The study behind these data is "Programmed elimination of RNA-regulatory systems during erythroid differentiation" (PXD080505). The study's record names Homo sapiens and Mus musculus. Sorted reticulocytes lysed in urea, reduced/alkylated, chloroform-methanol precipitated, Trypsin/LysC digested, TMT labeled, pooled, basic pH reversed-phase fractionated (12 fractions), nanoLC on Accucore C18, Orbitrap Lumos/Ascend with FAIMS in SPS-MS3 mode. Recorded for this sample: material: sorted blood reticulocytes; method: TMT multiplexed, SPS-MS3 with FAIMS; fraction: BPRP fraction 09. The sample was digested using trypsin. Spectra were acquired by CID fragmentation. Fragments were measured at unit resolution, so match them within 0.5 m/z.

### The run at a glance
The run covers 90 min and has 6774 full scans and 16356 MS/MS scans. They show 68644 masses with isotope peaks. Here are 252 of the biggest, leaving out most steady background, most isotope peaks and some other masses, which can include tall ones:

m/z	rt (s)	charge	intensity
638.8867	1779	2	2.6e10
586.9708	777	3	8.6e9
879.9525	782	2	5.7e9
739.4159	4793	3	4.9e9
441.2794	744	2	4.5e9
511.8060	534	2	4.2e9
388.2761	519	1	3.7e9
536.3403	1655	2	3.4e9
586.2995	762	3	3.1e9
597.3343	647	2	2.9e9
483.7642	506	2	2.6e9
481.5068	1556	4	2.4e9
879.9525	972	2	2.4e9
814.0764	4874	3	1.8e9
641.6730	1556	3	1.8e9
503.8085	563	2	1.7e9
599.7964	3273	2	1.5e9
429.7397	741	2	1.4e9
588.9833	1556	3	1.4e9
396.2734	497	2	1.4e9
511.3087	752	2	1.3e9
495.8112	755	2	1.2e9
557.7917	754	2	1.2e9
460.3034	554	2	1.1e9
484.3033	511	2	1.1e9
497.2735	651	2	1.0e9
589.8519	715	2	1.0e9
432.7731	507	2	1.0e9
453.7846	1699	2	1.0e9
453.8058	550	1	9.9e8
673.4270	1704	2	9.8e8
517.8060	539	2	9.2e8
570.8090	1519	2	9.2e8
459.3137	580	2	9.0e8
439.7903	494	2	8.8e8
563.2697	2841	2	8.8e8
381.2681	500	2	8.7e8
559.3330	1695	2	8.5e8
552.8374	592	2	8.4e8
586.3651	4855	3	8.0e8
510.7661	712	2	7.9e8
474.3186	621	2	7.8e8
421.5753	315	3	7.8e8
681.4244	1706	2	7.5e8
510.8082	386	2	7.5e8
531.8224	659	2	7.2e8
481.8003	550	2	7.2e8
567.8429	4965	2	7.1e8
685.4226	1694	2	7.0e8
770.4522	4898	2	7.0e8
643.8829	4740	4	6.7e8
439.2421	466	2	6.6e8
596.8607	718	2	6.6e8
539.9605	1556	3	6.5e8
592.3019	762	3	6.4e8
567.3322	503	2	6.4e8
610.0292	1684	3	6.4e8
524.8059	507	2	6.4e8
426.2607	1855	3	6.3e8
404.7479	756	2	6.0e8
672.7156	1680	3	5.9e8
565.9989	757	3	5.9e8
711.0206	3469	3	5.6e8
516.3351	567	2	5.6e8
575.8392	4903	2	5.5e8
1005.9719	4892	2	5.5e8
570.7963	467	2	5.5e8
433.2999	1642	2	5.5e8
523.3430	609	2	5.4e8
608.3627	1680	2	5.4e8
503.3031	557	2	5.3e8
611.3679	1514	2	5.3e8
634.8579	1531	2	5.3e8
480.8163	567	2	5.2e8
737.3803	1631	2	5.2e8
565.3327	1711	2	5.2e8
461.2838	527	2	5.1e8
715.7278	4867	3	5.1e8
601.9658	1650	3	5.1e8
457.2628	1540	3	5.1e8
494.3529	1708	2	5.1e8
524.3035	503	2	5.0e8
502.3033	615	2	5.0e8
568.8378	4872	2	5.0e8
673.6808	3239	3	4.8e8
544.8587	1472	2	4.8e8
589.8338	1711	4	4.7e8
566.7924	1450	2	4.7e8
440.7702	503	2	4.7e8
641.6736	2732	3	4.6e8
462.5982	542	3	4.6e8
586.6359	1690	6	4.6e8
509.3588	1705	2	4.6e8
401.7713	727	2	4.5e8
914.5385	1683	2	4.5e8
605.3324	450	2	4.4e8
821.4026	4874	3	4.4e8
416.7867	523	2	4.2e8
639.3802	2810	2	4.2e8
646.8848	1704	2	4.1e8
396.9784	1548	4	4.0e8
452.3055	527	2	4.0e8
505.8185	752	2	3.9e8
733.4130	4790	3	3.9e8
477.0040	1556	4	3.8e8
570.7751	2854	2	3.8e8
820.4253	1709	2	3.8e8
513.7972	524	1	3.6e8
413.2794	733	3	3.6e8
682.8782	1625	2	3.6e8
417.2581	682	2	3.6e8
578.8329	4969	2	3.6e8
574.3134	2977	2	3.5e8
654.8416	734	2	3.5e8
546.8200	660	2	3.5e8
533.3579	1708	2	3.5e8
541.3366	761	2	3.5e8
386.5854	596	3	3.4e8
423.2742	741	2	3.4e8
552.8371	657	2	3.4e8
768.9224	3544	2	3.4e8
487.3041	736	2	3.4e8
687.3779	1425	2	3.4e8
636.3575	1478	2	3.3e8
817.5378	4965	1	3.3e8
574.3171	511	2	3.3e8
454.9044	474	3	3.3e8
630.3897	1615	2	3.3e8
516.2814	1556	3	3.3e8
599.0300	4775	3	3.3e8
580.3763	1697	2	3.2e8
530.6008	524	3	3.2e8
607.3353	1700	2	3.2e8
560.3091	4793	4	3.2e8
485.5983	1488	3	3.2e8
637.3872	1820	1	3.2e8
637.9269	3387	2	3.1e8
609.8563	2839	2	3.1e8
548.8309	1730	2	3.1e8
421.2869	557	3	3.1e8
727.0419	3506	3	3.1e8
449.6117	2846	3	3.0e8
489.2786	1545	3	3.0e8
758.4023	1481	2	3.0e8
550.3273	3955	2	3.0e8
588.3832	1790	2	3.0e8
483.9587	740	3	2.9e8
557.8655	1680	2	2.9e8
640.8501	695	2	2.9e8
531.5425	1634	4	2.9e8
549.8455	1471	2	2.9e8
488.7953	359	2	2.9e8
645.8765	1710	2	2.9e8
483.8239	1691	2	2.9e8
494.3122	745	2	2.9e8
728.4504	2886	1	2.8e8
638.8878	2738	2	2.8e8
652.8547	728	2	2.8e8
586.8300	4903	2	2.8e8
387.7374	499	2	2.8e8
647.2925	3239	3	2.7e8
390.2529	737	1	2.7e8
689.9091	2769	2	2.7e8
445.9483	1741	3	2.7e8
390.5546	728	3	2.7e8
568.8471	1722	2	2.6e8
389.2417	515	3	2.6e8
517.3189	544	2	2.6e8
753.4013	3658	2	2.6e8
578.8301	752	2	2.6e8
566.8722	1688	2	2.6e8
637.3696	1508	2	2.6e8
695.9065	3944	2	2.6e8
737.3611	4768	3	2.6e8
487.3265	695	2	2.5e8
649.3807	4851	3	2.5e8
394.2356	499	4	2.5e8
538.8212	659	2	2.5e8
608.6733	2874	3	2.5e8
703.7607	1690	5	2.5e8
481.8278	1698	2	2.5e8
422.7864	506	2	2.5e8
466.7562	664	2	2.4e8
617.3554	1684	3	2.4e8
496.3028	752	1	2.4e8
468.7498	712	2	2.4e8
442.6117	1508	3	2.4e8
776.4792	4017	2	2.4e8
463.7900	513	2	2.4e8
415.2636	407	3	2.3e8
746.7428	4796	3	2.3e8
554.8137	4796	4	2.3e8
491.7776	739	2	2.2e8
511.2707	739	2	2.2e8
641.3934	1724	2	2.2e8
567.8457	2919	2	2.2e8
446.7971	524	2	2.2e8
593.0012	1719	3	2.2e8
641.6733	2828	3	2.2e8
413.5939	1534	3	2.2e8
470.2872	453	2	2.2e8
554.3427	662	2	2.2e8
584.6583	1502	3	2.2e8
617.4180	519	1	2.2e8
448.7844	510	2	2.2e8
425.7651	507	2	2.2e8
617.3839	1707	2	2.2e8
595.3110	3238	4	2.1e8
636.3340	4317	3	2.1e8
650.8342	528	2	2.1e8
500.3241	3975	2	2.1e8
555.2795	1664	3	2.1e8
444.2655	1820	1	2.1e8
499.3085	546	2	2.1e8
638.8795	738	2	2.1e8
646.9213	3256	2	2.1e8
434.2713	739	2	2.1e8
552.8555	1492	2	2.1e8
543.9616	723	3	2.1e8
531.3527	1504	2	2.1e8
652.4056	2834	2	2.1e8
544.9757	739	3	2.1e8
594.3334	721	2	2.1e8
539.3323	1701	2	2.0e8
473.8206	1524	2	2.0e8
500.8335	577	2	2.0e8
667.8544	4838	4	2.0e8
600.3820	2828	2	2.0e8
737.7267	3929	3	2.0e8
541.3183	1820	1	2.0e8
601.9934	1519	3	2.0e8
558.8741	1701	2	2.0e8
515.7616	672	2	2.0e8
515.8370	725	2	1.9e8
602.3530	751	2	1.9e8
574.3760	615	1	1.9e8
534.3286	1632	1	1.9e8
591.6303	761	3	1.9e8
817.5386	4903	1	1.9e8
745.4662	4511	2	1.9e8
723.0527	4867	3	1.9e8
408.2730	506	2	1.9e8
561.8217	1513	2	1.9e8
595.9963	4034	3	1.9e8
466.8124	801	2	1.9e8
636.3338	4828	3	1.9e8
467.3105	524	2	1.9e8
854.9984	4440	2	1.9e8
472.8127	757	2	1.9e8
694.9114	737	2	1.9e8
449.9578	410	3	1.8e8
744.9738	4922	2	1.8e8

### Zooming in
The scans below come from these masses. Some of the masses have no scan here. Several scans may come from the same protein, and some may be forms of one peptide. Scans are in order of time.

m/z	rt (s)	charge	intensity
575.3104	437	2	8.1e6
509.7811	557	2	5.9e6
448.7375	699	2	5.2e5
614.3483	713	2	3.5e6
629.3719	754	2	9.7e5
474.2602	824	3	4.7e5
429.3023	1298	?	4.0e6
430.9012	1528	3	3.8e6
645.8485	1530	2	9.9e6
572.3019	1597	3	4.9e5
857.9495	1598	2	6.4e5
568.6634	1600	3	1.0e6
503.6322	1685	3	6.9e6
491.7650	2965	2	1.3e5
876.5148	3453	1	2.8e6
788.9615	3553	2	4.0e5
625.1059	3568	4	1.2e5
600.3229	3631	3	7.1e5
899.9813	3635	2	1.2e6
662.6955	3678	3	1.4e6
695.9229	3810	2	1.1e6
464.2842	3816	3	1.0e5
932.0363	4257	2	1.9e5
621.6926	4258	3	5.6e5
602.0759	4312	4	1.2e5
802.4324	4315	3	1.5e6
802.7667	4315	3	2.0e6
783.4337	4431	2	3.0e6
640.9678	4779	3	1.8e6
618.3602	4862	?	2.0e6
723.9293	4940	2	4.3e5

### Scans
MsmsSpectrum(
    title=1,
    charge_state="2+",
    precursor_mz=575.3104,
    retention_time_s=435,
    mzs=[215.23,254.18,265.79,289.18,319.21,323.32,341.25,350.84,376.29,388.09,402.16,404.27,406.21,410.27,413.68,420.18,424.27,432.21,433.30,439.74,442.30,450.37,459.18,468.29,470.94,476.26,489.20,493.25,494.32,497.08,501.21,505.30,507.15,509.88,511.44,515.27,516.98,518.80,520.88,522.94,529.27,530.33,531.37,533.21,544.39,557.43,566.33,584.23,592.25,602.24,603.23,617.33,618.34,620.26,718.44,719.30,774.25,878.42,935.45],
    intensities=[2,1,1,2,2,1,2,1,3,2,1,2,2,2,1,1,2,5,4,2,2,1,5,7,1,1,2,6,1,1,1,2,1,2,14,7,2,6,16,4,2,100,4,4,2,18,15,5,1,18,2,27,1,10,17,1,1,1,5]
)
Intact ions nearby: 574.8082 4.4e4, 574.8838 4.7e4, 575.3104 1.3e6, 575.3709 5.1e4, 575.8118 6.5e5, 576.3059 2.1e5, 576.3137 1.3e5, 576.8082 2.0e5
Top hit: ITGC(cam)TSPGK(tmt) (prob. 99%)
From: T-complex protein 1 subunit delta (Cct4, P80315)
Ion assignments:
  376.29 y1
  433.30 y2
  530.33 y3
  617.33 y4
  718.44 y5
  439.74 y6^2
  935.45 y7
  468.29 y7^2
  518.80 y8^2
  432.21 b4
  533.21 b5
  620.26 b6
  459.18 y7-H2O^2
  515.27 b5-H2O
  602.24 b6-H2O
  566.33 precursor-H2O^2
  531.37 y3 M+1
  603.23 b6-H2O M+1
  618.34 y4 M+1
  719.30 y5 M+1

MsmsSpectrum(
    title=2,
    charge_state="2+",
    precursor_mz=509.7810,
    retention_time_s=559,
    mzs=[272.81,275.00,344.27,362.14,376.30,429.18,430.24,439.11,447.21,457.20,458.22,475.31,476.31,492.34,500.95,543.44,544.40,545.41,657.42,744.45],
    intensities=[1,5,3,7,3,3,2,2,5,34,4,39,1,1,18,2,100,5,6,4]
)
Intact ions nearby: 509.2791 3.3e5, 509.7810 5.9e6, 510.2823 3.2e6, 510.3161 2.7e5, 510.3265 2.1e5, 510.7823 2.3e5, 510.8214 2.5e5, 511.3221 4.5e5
Top hit: C(cam)NSLPAK(tmt) (prob. 99%)
From: Vacuolar protein sorting-associated protein 29 (Vps29, Q9QZ88)
Ion assignments:
  376.30 y1
  544.40 y3
  657.42 y4
  744.45 y5
  275.00 b2
  362.14 b3
  475.31 b4
  457.20 b4-H2O
  500.95 precursor-H2O^2
  476.31 b4 M+1
  545.41 y3 M+1

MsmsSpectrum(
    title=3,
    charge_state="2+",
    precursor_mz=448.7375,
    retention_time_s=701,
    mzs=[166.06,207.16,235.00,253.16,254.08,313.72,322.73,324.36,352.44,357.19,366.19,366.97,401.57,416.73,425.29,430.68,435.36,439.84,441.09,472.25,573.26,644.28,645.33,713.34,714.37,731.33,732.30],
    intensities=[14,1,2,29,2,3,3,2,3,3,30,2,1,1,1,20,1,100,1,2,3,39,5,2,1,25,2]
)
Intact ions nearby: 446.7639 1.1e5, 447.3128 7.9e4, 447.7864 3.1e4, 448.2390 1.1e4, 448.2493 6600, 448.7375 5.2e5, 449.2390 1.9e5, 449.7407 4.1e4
Top hit: (tmt)-GGQTASF (prob. 98%)
From: GTP-binding protein 1 (Gtpbp1, O08582)
Ion assignments:
  166.06 y1
  253.16 y2
  573.26 b4
  644.28 b5
  731.33 b6
  439.84 precursor-H2O^2
  645.33 b5 M+1
  732.30 b6 M+1

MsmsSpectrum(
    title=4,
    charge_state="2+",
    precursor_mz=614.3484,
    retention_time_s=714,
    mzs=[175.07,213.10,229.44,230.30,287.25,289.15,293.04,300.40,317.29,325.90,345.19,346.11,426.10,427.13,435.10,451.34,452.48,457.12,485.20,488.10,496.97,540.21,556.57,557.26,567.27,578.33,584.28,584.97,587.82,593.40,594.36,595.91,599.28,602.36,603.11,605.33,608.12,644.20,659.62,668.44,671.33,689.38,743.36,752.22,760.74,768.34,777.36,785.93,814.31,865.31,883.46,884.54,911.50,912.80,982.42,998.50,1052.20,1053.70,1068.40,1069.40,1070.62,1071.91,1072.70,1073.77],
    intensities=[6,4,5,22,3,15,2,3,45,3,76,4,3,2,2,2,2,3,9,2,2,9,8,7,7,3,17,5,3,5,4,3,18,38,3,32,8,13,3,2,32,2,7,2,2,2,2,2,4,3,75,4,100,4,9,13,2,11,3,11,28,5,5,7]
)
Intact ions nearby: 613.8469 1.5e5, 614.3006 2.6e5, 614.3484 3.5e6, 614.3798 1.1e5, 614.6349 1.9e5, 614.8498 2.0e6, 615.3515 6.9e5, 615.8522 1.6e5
Top hit: (tmt)-SPAVSPDVAR (prob. 99%)
From: Sphingosine-1-phosphate transporter MFSD2B (Mfsd2b, Q3T9M1)
Ion assignments:
  175.07 y1
  345.19 y3
  557.26 y5
  644.20 y6
  743.36 y7
  814.31 y8
  911.50 y9
  317.29 b1
  485.20 b3
  584.28 b4
  671.33 b5
  768.34 b6
  883.46 b7
  982.42 b8
  1053.70 b9
  540.21 y5-NH3
  289.15 a1
  605.33 precursor-H2O^2
  884.54 b7 M+1

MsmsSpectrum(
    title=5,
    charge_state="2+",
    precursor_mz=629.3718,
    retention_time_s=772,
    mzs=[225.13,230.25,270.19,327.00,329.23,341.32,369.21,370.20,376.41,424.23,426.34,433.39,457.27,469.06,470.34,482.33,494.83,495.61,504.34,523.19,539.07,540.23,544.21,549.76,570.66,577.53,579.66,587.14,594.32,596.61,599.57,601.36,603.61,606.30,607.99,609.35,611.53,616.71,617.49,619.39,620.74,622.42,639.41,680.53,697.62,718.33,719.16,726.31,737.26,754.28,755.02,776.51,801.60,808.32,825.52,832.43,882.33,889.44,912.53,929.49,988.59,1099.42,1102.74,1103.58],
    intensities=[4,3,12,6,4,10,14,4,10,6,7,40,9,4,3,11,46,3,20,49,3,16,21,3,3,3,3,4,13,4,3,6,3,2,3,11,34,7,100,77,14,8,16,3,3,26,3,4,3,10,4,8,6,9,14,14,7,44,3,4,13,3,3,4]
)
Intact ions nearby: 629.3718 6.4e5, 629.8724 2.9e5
Top hit: VAVVGNVDAGK(tmt) (prob. 99%)
From: GTP-binding protein 1 (Gtpbp1, O08582)
Ion assignments:
  376.41 y1
  433.39 y2
  504.34 y3
  619.39 y4
  718.33 y5
  832.43 y6
  889.44 y7
  988.59 y8
  494.83 y8^2
  544.21 y9^2
  270.19 b3
  369.21 b4
  426.34 b5
  540.23 b6
  639.41 b7
  754.28 b8
  825.52 b9
  882.33 b10
  601.36 y4-H2O
  622.42 b7-NH3
  808.32 b9-NH3
  341.32 a4
  370.20 b4 M+1
  719.16 y5 M+1

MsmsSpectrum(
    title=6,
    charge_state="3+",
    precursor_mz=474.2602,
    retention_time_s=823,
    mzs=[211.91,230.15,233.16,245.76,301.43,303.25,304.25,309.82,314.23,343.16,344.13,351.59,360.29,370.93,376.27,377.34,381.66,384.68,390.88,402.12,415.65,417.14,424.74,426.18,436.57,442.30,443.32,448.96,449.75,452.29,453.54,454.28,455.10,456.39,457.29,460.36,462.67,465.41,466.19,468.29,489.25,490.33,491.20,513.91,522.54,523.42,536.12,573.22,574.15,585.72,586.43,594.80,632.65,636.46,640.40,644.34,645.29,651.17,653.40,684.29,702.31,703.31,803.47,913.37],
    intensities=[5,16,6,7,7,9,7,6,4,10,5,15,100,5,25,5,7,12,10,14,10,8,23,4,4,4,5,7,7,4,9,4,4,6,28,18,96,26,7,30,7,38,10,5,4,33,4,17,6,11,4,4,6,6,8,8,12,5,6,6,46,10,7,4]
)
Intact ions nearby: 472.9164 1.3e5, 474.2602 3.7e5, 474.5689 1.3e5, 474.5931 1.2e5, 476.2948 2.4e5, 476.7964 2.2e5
Top hit: MTVQLETQNK(tmt) (prob. 99%)
From: Biliverdin reductase A (Blvra, Q9CY64)
Ion assignments:
  376.27 y1
  490.33 y2
  360.29 y4^2
  424.74 y5^2
  594.80 y8^2
  645.29 y9^2
  233.16 b2
  460.36 b4
  573.22 b5
  702.31 b6
  351.59 b6^2
  803.47 b7
  402.12 b7^2
  523.42 b9^2
  314.23 b3-H2O
  442.30 b4-H2O
  684.29 b6-H2O
  457.29 b8-H2O^2
  468.29 precursor-H2O^3
  377.34 y1 M+1
  491.20 y2 M+1
  574.15 b5 M+1
  703.31 b6 M+1

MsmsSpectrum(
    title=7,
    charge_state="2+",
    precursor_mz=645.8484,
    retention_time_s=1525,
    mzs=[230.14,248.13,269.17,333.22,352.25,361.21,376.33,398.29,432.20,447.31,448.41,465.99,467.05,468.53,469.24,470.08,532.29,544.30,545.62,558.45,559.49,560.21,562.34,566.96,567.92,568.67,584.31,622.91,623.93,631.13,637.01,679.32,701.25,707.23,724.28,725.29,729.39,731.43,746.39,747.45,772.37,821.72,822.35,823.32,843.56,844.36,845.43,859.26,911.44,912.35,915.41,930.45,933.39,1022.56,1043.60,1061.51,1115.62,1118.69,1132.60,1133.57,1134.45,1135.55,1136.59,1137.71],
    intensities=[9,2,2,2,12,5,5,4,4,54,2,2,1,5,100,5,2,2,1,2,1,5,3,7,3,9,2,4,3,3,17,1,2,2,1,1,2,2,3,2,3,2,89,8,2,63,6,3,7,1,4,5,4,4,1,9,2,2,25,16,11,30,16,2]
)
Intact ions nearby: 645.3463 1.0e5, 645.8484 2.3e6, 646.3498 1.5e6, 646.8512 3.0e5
Top hit: (tmt)-MAQFDAK(tmt) plus a sodium ion in place of a proton (+21.982 Da), site not determined (prob. 90%)
From: Elongation factor 1-gamma (Eef1g, Q9D8N0)
Ion assignments:
  376.33 y1
  447.31 y2
  584.31 y3
  731.43 y4
  930.45 y6
  361.21 b1
  432.20 b2
  560.21 b3
  844.36 b5
  915.41 b6
  637.01 precursor-H2O^2
  448.41 y2 M+1
  845.43 b5 M+1

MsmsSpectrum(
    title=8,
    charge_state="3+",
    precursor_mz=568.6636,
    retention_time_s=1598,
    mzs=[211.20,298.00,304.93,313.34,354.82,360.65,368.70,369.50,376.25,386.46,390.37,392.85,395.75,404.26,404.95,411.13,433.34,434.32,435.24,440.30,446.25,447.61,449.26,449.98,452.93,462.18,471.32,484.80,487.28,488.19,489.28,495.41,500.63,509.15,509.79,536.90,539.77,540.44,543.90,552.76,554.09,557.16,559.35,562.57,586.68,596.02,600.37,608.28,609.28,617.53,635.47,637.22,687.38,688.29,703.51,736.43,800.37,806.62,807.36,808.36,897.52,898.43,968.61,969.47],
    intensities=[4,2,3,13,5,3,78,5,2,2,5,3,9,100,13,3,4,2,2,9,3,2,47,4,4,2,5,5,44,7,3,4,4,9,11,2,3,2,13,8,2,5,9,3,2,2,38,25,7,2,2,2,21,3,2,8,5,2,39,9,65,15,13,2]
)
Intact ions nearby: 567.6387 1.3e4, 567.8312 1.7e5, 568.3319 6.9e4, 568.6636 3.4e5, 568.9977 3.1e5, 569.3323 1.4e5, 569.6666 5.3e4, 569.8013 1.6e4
Top hit: (tmt)-LQHQAPLSIPTNR (prob. 99%)
From: Mitogen-activated protein kinase kinase kinase kinase 2 (Map4k2, Q61161)
Ion assignments:
  487.28 y4
  600.37 y5
  687.38 y6
  800.37 y7
  897.52 y8
  449.26 y8^2
  968.61 y9
  484.80 y9^2
  617.53 y11^2
  471.32 b2
  608.28 b3
  736.43 b4
  368.70 b4^2
  807.36 b5
  404.26 b5^2
  452.93 b6^2
  509.79 b7^2
  552.76 b8^2
  440.30 y8-H2O^2
  543.90 b8-H2O^2
  488.19 y4 M+1
  688.29 y6 M+1
  808.36 b5 M+1
  898.43 y8 M+1
  969.47 y9 M+1

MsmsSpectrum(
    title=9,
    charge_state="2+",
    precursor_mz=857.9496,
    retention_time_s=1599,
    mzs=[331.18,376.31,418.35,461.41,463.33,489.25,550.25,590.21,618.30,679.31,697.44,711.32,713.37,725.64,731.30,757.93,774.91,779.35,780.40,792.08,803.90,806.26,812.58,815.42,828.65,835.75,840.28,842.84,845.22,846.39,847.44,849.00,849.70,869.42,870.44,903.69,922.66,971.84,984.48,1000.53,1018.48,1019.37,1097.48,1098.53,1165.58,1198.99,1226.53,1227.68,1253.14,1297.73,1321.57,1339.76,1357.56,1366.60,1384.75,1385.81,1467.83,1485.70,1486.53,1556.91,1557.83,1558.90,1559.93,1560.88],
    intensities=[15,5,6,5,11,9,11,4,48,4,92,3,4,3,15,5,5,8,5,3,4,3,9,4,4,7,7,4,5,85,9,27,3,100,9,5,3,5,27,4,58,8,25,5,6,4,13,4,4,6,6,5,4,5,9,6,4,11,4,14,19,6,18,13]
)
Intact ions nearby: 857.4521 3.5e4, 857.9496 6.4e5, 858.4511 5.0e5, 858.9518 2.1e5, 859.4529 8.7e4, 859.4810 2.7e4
Top hit: (tmt)-TSAEIDGDFSSK(tmt) (prob. 99%)
From: Unconventional myosin-IXb (Myo9b, Q9QY06)
Ion assignments:
  376.31 y1
  463.33 y2
  550.25 y3
  697.44 y4
  812.58 y5
  869.42 y6
  984.48 y7
  1097.48 y8
  1226.53 y9
  1297.73 y10
  1384.75 y11
  331.18 b1
  418.35 b2
  489.25 b3
  618.30 b4
  731.30 b5
  846.39 b6
  1018.48 b8
  1165.58 b9
  679.31 y4-H2O
  1366.60 y11-H2O
  713.37 b5-H2O
  1000.53 b8-H2O
  1321.57 b11-H2O
  461.41 a3
  590.21 a4
  849.00 precursor-H2O^2
  847.44 b6 M+1
  870.44 y6 M+1
  1019.37 b8 M+1
  1098.53 y8 M+1
  1227.68 y9 M+1
  1385.81 y11 M+1

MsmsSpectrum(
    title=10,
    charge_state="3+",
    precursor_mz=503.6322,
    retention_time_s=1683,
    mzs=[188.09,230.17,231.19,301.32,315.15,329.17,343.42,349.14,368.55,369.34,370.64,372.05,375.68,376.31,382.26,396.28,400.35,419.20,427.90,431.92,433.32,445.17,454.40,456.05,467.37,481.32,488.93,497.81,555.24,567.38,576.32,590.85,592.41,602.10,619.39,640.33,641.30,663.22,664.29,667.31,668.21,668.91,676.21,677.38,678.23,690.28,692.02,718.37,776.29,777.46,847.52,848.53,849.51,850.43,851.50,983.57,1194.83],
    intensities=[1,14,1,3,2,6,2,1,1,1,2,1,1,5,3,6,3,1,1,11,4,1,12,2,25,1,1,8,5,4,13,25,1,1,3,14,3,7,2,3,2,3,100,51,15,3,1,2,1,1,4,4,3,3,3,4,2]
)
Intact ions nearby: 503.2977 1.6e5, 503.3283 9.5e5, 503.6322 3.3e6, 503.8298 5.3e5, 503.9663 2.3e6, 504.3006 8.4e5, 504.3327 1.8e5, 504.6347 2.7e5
Top hit: (tmt)-VAVVGNVDAGK(tmt) + a sodium ion in place of a proton (+21.982 Da) (site open) (prob. 40%)
From: GTP-binding protein 1 (Gtpbp1, O08582), if the peptide is right
Ion assignments:
  376.31 y1
  433.32 y2
  555.24 y9^2
  590.85 y10^2
  329.17 b1
  400.35 b2
  567.38 b10^2
  382.26 b2-H2O
  851.50 b7-NH3
  301.32 a1

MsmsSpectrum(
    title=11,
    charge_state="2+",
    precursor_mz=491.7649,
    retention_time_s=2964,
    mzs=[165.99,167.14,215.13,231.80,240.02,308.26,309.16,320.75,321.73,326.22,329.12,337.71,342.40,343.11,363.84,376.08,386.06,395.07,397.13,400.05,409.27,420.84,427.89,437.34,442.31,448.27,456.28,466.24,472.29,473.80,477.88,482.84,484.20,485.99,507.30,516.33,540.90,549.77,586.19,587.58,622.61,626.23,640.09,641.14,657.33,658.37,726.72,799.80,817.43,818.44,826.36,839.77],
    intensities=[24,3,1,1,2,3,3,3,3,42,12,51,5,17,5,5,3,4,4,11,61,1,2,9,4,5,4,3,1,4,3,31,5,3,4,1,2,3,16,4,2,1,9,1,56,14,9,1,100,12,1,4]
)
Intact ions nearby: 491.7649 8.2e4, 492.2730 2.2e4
Top hit: (tmt)-LVGSAC(cam)F (prob. 99%)
From: Large neutral amino acids transporter small subunit 3 (Slc43a1, Q8BSM7)
Ion assignments:
  165.99 y1
  326.22 y2
  397.13 y3
  484.20 y4
  640.09 y6
  343.11 b1
  442.31 b2
  586.19 b4
  657.33 b5
  817.43 b6
  466.24 y4-H2O
  482.84 precursor-H2O^2
  641.14 y6 M+1
  658.37 b5 M+1
  818.44 b6 M+1

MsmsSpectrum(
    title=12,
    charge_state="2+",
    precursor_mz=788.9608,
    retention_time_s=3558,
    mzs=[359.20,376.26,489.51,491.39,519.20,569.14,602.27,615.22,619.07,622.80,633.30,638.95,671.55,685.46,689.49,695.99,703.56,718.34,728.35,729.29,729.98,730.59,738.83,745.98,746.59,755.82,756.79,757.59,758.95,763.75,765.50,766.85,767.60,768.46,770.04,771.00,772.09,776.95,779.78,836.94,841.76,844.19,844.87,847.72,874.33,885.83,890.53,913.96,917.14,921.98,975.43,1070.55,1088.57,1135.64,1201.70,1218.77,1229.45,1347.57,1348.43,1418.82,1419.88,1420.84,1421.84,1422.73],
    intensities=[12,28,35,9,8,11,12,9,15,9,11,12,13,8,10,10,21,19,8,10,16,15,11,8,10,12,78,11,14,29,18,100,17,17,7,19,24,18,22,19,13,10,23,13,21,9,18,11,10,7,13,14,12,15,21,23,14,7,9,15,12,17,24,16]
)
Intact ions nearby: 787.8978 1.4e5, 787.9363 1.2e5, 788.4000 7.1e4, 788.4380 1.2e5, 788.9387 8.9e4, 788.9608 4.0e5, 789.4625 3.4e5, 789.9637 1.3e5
Top hit: (tmt)-EC(cam)GGLQTLLK(tmt) (prob. 99%)
From: Probable tRNA (uracil-O(2)-)-methyltransferase (Trmt44, Q9D2Q2)
Ion assignments:
  376.26 y1
  489.51 y2
  703.56 y4
  1218.77 y9
  359.20 b1
  519.20 b2
  633.30 b4
  975.43 b7
  1088.57 b8
  1201.70 b9
  685.46 y4-H2O
  728.35 b5-H2O
  1070.55 b8-H2O
  491.39 a2

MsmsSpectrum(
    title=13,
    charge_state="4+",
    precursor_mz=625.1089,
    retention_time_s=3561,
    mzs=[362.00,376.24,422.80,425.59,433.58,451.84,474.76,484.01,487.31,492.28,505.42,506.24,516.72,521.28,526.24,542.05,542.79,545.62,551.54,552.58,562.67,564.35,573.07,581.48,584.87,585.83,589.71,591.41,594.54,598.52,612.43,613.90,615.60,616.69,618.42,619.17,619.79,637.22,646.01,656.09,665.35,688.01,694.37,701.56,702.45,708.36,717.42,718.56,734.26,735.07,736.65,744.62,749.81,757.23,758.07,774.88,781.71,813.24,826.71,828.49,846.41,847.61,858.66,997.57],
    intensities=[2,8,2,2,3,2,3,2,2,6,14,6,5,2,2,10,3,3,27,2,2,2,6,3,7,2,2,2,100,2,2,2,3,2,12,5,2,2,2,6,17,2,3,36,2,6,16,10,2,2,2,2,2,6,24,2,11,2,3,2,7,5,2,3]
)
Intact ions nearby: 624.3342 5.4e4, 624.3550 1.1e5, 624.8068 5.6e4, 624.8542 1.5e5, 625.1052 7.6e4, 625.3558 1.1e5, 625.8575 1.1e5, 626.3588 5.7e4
Top hit: (tmt)-DK(tmt)AEEIEQLHEVIEK(tmt) (prob. 99%)
From: Pericentrin (Pcnt, P48725)
Ion assignments:
  376.24 y1
  505.42 y2
  618.42 y3
  717.42 y4
  846.41 y5
  492.28 y6^2
  701.56 b8^2
  758.07 b9^2
  551.54 b10^3
  594.54 b11^3
  665.35 b13^3
  828.49 y5-H2O
  506.24 y2 M+1
  718.56 y4 M+1

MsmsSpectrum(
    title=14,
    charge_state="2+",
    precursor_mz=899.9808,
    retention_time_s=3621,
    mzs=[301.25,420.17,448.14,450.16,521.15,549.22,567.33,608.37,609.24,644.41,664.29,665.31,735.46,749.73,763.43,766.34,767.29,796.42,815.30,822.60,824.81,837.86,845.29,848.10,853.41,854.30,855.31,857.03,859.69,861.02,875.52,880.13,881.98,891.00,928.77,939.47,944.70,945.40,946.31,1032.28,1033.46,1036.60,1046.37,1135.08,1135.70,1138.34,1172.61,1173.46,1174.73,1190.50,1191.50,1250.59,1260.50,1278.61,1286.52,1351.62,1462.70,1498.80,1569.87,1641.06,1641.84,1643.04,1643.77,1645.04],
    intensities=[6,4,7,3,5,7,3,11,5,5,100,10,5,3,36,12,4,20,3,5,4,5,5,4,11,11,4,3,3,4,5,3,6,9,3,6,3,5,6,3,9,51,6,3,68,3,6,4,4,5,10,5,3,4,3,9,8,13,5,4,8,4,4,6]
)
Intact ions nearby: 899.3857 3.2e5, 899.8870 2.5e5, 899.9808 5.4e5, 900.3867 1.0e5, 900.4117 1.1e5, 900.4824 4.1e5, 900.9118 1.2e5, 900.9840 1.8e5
Top hit: (tmt)-AFTDVPSVQIYSSR (prob. 99%)
From: CLIP-associating protein 2 (Clasp2, Q8BRT1)
Ion assignments:
  939.47 y8
  1036.60 y9
  1135.70 y10
  1250.59 y11
  1351.62 y12
  1498.80 y13
  301.25 b1
  448.14 b2
  549.22 b3
  664.29 b4
  763.43 b5
  1046.37 b8
  1174.73 b9
  608.37 y5-NH3
  420.17 a2
  891.00 precursor-H2O^2
  609.24 y5-NH3 M+1
  665.31 b4 M+1

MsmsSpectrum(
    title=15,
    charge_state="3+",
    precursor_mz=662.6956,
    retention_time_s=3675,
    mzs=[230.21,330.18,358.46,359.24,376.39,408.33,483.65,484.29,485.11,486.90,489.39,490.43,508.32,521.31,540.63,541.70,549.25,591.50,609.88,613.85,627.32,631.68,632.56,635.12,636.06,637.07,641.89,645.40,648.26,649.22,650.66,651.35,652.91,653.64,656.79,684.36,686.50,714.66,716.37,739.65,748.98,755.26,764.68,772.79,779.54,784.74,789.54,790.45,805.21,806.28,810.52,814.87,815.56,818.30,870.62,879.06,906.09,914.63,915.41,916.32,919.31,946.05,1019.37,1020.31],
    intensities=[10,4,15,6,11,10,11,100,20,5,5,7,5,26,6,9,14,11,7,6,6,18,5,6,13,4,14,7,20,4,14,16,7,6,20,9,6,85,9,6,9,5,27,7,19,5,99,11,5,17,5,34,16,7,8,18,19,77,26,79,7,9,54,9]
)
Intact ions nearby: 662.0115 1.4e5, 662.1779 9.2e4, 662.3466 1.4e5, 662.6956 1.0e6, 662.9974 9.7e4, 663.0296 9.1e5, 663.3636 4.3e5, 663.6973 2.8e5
Top hit: (tmt)-QAGSISMDLQLTNK(tmt), carrying a sodium ion in place of a proton (+21.982 Da) at an undetermined site (prob. 90%)
From: AP-1 complex subunit beta-1 (Ap1b1, O35643)
Ion assignments:
  376.39 y1
  490.43 y2
  591.50 y3
  541.70 y7^2
  650.66 y9^2
  779.54 y12^2
  814.87 y13^2
  521.31 b8^2
  748.98 b12^2
  330.18 a1
  641.89 b10^2 or y9-H2O^2
  656.79 precursor-H2O^3

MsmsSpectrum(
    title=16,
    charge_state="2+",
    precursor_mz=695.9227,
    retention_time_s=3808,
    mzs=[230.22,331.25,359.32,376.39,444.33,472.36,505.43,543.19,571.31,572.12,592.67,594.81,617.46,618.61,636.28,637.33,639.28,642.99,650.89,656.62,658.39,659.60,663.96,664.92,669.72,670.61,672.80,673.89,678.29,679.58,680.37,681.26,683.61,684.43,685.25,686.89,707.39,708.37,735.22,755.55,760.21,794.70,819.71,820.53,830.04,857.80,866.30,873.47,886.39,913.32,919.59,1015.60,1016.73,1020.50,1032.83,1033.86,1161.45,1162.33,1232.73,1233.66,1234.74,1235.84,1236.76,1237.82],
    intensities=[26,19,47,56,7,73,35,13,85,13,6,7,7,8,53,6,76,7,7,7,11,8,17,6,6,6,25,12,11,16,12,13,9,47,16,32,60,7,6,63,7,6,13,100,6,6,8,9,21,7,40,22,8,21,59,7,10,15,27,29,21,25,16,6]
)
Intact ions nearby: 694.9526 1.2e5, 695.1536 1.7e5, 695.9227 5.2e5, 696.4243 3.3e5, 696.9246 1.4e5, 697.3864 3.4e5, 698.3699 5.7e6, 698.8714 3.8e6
Top hit: (tmt)-ELVLAMEK(tmt) (prob. 99%)
From: GTP-binding protein Rit1 (Rit1, P70426)
Ion assignments:
  376.39 y1
  505.43 y2
  636.28 y3
  707.39 y4
  820.53 y5
  919.59 y6
  1032.83 y7
  359.32 b1
  472.36 b2
  571.31 b3
  684.43 b4
  755.55 b5
  886.39 b6
  1015.60 b7
  331.25 a1
  444.33 a2
  656.62 a4
  686.89 precursor-H2O^2
  572.12 b3 M+1
  637.33 y3 M+1
  685.25 b4 M+1
  708.37 y4 M+1
  1016.73 b7 M+1
  1033.86 y7 M+1

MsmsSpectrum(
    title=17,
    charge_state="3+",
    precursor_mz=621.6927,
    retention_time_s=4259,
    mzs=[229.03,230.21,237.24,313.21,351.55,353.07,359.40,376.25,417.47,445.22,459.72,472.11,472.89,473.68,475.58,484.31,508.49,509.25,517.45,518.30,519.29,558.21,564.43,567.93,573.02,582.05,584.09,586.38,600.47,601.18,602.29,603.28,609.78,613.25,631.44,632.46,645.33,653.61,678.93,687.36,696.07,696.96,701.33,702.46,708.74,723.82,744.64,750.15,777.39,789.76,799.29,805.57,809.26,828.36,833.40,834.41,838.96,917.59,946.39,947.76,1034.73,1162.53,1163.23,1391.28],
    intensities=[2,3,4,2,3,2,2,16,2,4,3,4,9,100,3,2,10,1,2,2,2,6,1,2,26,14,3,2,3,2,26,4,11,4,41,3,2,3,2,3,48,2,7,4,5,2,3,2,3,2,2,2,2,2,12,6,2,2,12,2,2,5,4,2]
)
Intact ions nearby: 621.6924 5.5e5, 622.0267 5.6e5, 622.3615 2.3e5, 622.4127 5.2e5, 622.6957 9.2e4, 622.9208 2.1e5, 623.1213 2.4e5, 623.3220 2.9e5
Top hit: (tmt)-TLNFQISEVEPK(tmt) (prob. 99%)
From: N-alpha-acetyltransferase 10 (Naa10, Q9QY36) (or a close relative)
Ion assignments:
  376.25 y1
  237.24 y2^2
  602.29 y3
  701.33 y4
  558.21 b3
  833.40 b5
  946.39 b6
  473.68 b6^2
  517.45 b7^2
  1162.53 b8
  582.05 b8^2
  631.44 b9^2
  696.07 b10^2
  508.49 b7-H2O^2
  573.02 b8-H2O^2
  603.28 y3 M+1
  702.46 y4 M+1
  834.41 b5 M+1

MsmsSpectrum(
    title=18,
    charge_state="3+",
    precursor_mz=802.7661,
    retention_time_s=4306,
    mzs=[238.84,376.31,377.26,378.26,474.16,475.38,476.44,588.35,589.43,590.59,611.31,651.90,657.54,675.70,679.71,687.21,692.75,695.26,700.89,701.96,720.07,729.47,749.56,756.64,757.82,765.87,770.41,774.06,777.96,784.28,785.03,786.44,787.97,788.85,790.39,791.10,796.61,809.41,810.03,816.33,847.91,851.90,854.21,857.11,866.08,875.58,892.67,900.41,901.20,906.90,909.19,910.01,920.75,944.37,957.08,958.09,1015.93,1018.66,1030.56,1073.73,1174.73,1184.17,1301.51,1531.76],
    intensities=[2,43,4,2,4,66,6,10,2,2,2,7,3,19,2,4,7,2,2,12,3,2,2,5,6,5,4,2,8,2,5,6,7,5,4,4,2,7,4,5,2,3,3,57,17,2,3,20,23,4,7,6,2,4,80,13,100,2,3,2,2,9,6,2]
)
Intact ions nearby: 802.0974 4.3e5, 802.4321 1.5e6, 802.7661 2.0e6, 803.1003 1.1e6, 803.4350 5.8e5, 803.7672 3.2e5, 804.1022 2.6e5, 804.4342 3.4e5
Top hit: (tmt)-DNEVEQEDLTQSLSLVK(tmt) via the M+1 peak (prob. 99%)
From: A-kinase anchor protein 13 (Akap13, E9Q394)
Ion assignments:
  376.31 y1
  475.38 y2
  675.70 y4
  875.58 y6
  687.21 b4
  816.33 b5
  944.37 b6
  1301.51 b9
  701.96 b10^2
  765.87 b11^2
  809.41 b12^2
  866.08 b13^2
  1015.93 b16^2
  657.54 y4-H2O
  857.11 b13-H2O^2
  957.08 b15-H2O^2
  588.35 b3 or y3
  900.41 b14-H2O^2 or y14-H2O^2
  796.61 precursor-H2O^3
  377.26 y1 M+1
  476.44 y2 M+1

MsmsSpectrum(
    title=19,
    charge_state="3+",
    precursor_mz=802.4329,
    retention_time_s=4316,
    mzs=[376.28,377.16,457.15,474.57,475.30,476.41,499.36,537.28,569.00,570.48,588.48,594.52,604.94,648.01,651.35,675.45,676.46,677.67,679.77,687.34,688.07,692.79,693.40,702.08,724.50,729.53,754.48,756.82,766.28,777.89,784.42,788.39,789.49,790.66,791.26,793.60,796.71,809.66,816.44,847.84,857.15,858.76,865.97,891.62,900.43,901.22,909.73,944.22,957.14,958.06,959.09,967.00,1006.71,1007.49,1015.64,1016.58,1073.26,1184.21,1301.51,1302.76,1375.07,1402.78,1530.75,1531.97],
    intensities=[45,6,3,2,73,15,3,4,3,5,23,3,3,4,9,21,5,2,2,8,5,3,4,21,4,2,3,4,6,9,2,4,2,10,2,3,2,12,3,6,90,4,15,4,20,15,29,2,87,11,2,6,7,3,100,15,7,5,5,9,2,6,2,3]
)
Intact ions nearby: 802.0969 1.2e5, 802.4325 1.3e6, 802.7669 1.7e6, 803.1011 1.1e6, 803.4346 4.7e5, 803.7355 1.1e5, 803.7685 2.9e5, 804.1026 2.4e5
Top hit: (tmt)-DNEVEQEDLTQSLSLVK(tmt) (prob. 99%)
From: A-kinase anchor protein 13 (Akap13, E9Q394)
Ion assignments:
  376.28 y1
  475.30 y2
  588.48 y3
  675.45 y4
  687.34 b4
  816.44 b5
  1301.51 b9
  651.35 b9^2
  1402.78 b10
  702.08 b10^2
  1530.75 b11
  809.66 b12^2
  865.97 b13^2
  1015.64 b16^2
  570.48 y3-H2O
  692.79 b10-H2O^2
  756.82 b11-H2O^2
  857.15 b13-H2O^2
  957.14 b15-H2O^2
  900.43 b14-H2O^2 or y14-H2O^2
  909.73 y14^2 or b14^2
  377.16 y1 M+1
  476.41 y2 M+1
  676.46 y4 M+1

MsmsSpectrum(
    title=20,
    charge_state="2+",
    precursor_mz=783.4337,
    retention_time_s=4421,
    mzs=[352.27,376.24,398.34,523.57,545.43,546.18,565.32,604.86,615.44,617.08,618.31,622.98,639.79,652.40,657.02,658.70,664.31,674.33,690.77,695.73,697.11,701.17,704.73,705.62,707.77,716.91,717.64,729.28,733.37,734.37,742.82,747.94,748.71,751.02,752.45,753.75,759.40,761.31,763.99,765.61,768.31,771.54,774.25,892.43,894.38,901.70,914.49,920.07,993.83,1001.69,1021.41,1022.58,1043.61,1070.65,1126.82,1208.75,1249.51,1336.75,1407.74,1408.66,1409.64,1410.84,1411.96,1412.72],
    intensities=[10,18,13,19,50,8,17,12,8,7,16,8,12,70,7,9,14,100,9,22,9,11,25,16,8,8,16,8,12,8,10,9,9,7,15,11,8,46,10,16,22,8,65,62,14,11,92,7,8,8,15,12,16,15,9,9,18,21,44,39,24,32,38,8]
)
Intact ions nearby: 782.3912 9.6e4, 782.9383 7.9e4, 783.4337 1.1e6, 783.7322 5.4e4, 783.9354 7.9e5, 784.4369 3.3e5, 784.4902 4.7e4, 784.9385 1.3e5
Top hit: (tmt)-STFVLDEFK(tmt) and a sodium ion in place of a proton (+21.982 Da), position not fixed by the fragments (prob. 90%)
From: Elongation factor 1-gamma (Eef1g, Q9D8N0)
Ion assignments:
  376.24 y1
  652.40 y3
  1001.69 y6
  565.32 b3
  664.31 b4
  914.49 b6
  1043.61 b7
  771.54 y4-H2O
  759.40 b5-H2O
  774.25 precursor-H2O^2

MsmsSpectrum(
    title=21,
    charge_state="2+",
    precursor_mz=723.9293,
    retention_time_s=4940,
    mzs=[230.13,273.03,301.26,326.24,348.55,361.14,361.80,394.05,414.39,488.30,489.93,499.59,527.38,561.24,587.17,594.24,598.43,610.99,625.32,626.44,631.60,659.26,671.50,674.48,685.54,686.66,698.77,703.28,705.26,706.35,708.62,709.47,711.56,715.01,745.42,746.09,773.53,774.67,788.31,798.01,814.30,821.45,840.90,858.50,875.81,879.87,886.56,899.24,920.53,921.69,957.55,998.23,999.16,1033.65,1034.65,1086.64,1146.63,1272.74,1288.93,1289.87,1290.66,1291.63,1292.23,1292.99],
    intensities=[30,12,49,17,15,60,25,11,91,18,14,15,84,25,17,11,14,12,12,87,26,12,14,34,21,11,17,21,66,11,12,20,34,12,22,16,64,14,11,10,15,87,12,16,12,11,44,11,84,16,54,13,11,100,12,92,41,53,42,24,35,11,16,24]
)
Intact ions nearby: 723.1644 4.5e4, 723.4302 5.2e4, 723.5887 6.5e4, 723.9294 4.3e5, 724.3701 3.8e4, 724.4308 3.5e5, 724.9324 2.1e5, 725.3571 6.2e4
Top hit: (tmt)-ALLVFLAEGER (prob. 99%)
From: Ankyrin repeat and LEM domain-containing protein 1 (Ankle1, A8VU90)
Ion assignments:
  361.14 y3
  561.24 y5
  674.48 y6
  821.45 y7
  920.53 y8
  1033.65 y9
  1146.63 y10
  301.26 b1
  414.39 b2
  527.38 b3
  626.44 b4
  773.53 b5
  886.56 b6
  957.55 b7
  1086.64 b8
  1272.74 b10
  598.43 a4
  715.01 precursor-H2O^2
  774.67 b5 M+1
  921.69 y8 M+1
  1034.65 y9 M+1

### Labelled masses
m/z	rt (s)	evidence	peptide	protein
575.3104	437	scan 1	ITGC(cam)TSPGK(tmt)	Cct4
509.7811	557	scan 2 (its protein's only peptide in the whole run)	C(cam)NSLPAK(tmt)	Vps29 (rests on one peptide)
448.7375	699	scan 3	(tmt)-GGQTASF	Gtpbp1
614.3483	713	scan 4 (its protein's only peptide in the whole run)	(tmt)-SPAVSPDVAR	Mfsd2b (rests on one peptide)
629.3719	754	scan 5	VAVVGNVDAGK(tmt)	Gtpbp1
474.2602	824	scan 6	MTVQLETQNK(tmt)	Blvra
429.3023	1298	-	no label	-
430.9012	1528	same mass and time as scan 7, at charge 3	(tmt)-MAQFDAK(tmt) with a sodium ion in place of a proton (+21.982 Da); the site is not settled	Eef1g
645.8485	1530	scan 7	(tmt)-MAQFDAK(tmt) and a sodium ion in place of a proton (+21.982 Da), position not fixed by the fragments	Eef1g
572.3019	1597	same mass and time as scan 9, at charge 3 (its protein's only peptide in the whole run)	(tmt)-TSAEIDGDFSSK(tmt)	Myo9b (rests on one peptide)
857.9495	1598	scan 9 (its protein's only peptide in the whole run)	(tmt)-TSAEIDGDFSSK(tmt)	Myo9b (rests on one peptide)
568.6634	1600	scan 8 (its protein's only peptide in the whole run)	(tmt)-LQHQAPLSIPTNR	Map4k2 (rests on one peptide)
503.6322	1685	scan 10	(tmt)-VAVVGNVDAGK(tmt), carrying a sodium ion in place of a proton (+21.982 Da) at an undetermined site (only a guess)	Gtpbp1, if the peptide is right
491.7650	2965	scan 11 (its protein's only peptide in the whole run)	(tmt)-LVGSAC(cam)F	Slc43a1 (rests on one peptide)
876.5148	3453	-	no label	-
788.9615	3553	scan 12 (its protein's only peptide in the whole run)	(tmt)-EC(cam)GGLQTLLK(tmt)	Trmt44 (rests on one peptide)
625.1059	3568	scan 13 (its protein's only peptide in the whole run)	(tmt)-DK(tmt)AEEIEQLHEVIEK(tmt)	Pcnt (rests on one peptide)
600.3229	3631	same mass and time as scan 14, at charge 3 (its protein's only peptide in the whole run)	(tmt)-AFTDVPSVQIYSSR	Clasp2 (rests on one peptide)
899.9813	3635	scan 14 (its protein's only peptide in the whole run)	(tmt)-AFTDVPSVQIYSSR	Clasp2 (rests on one peptide)
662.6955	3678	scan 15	(tmt)-QAGSISMDLQLTNK(tmt) with a sodium ion in place of a proton (+21.982 Da); the site is not settled	Ap1b1
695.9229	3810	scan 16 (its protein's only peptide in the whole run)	(tmt)-ELVLAMEK(tmt)	Rit1 (rests on one peptide)
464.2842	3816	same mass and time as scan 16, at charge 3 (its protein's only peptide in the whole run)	(tmt)-ELVLAMEK(tmt)	Rit1 (rests on one peptide)
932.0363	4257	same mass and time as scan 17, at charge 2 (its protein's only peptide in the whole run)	(tmt)-TLNFQISEVEPK(tmt)	Naa10 (or a close relative) (rests on one peptide)
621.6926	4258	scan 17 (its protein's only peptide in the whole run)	(tmt)-TLNFQISEVEPK(tmt)	Naa10 (or a close relative) (rests on one peptide)
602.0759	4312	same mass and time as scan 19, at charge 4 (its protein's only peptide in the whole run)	(tmt)-DNEVEQEDLTQSLSLVK(tmt)	Akap13 (rests on one peptide)
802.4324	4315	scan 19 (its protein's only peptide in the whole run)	(tmt)-DNEVEQEDLTQSLSLVK(tmt)	Akap13 (rests on one peptide)
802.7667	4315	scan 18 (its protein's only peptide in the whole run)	(tmt)-DNEVEQEDLTQSLSLVK(tmt) via the M+1 peak	Akap13 (rests on one peptide)
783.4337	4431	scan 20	(tmt)-STFVLDEFK(tmt) + a sodium ion in place of a proton (+21.982 Da) (site open)	Eef1g
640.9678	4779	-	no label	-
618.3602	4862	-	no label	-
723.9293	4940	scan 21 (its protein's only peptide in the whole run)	(tmt)-ALLVFLAEGER	Ankle1 (rests on one peptide)

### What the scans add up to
- Scans 3 and 5: 2 peptides of GTP-binding protein 1 (Gtpbp1, O08582). These scans cover residues 163-173 and 457-463 of its 668 residues. Scan 10 may belong here too.
- Scans 7 and 20: 2 peptides of Elongation factor 1-gamma (Eef1g, Q9D8N0). These scans cover residues 213-219 and 286-294 of its 437 residues.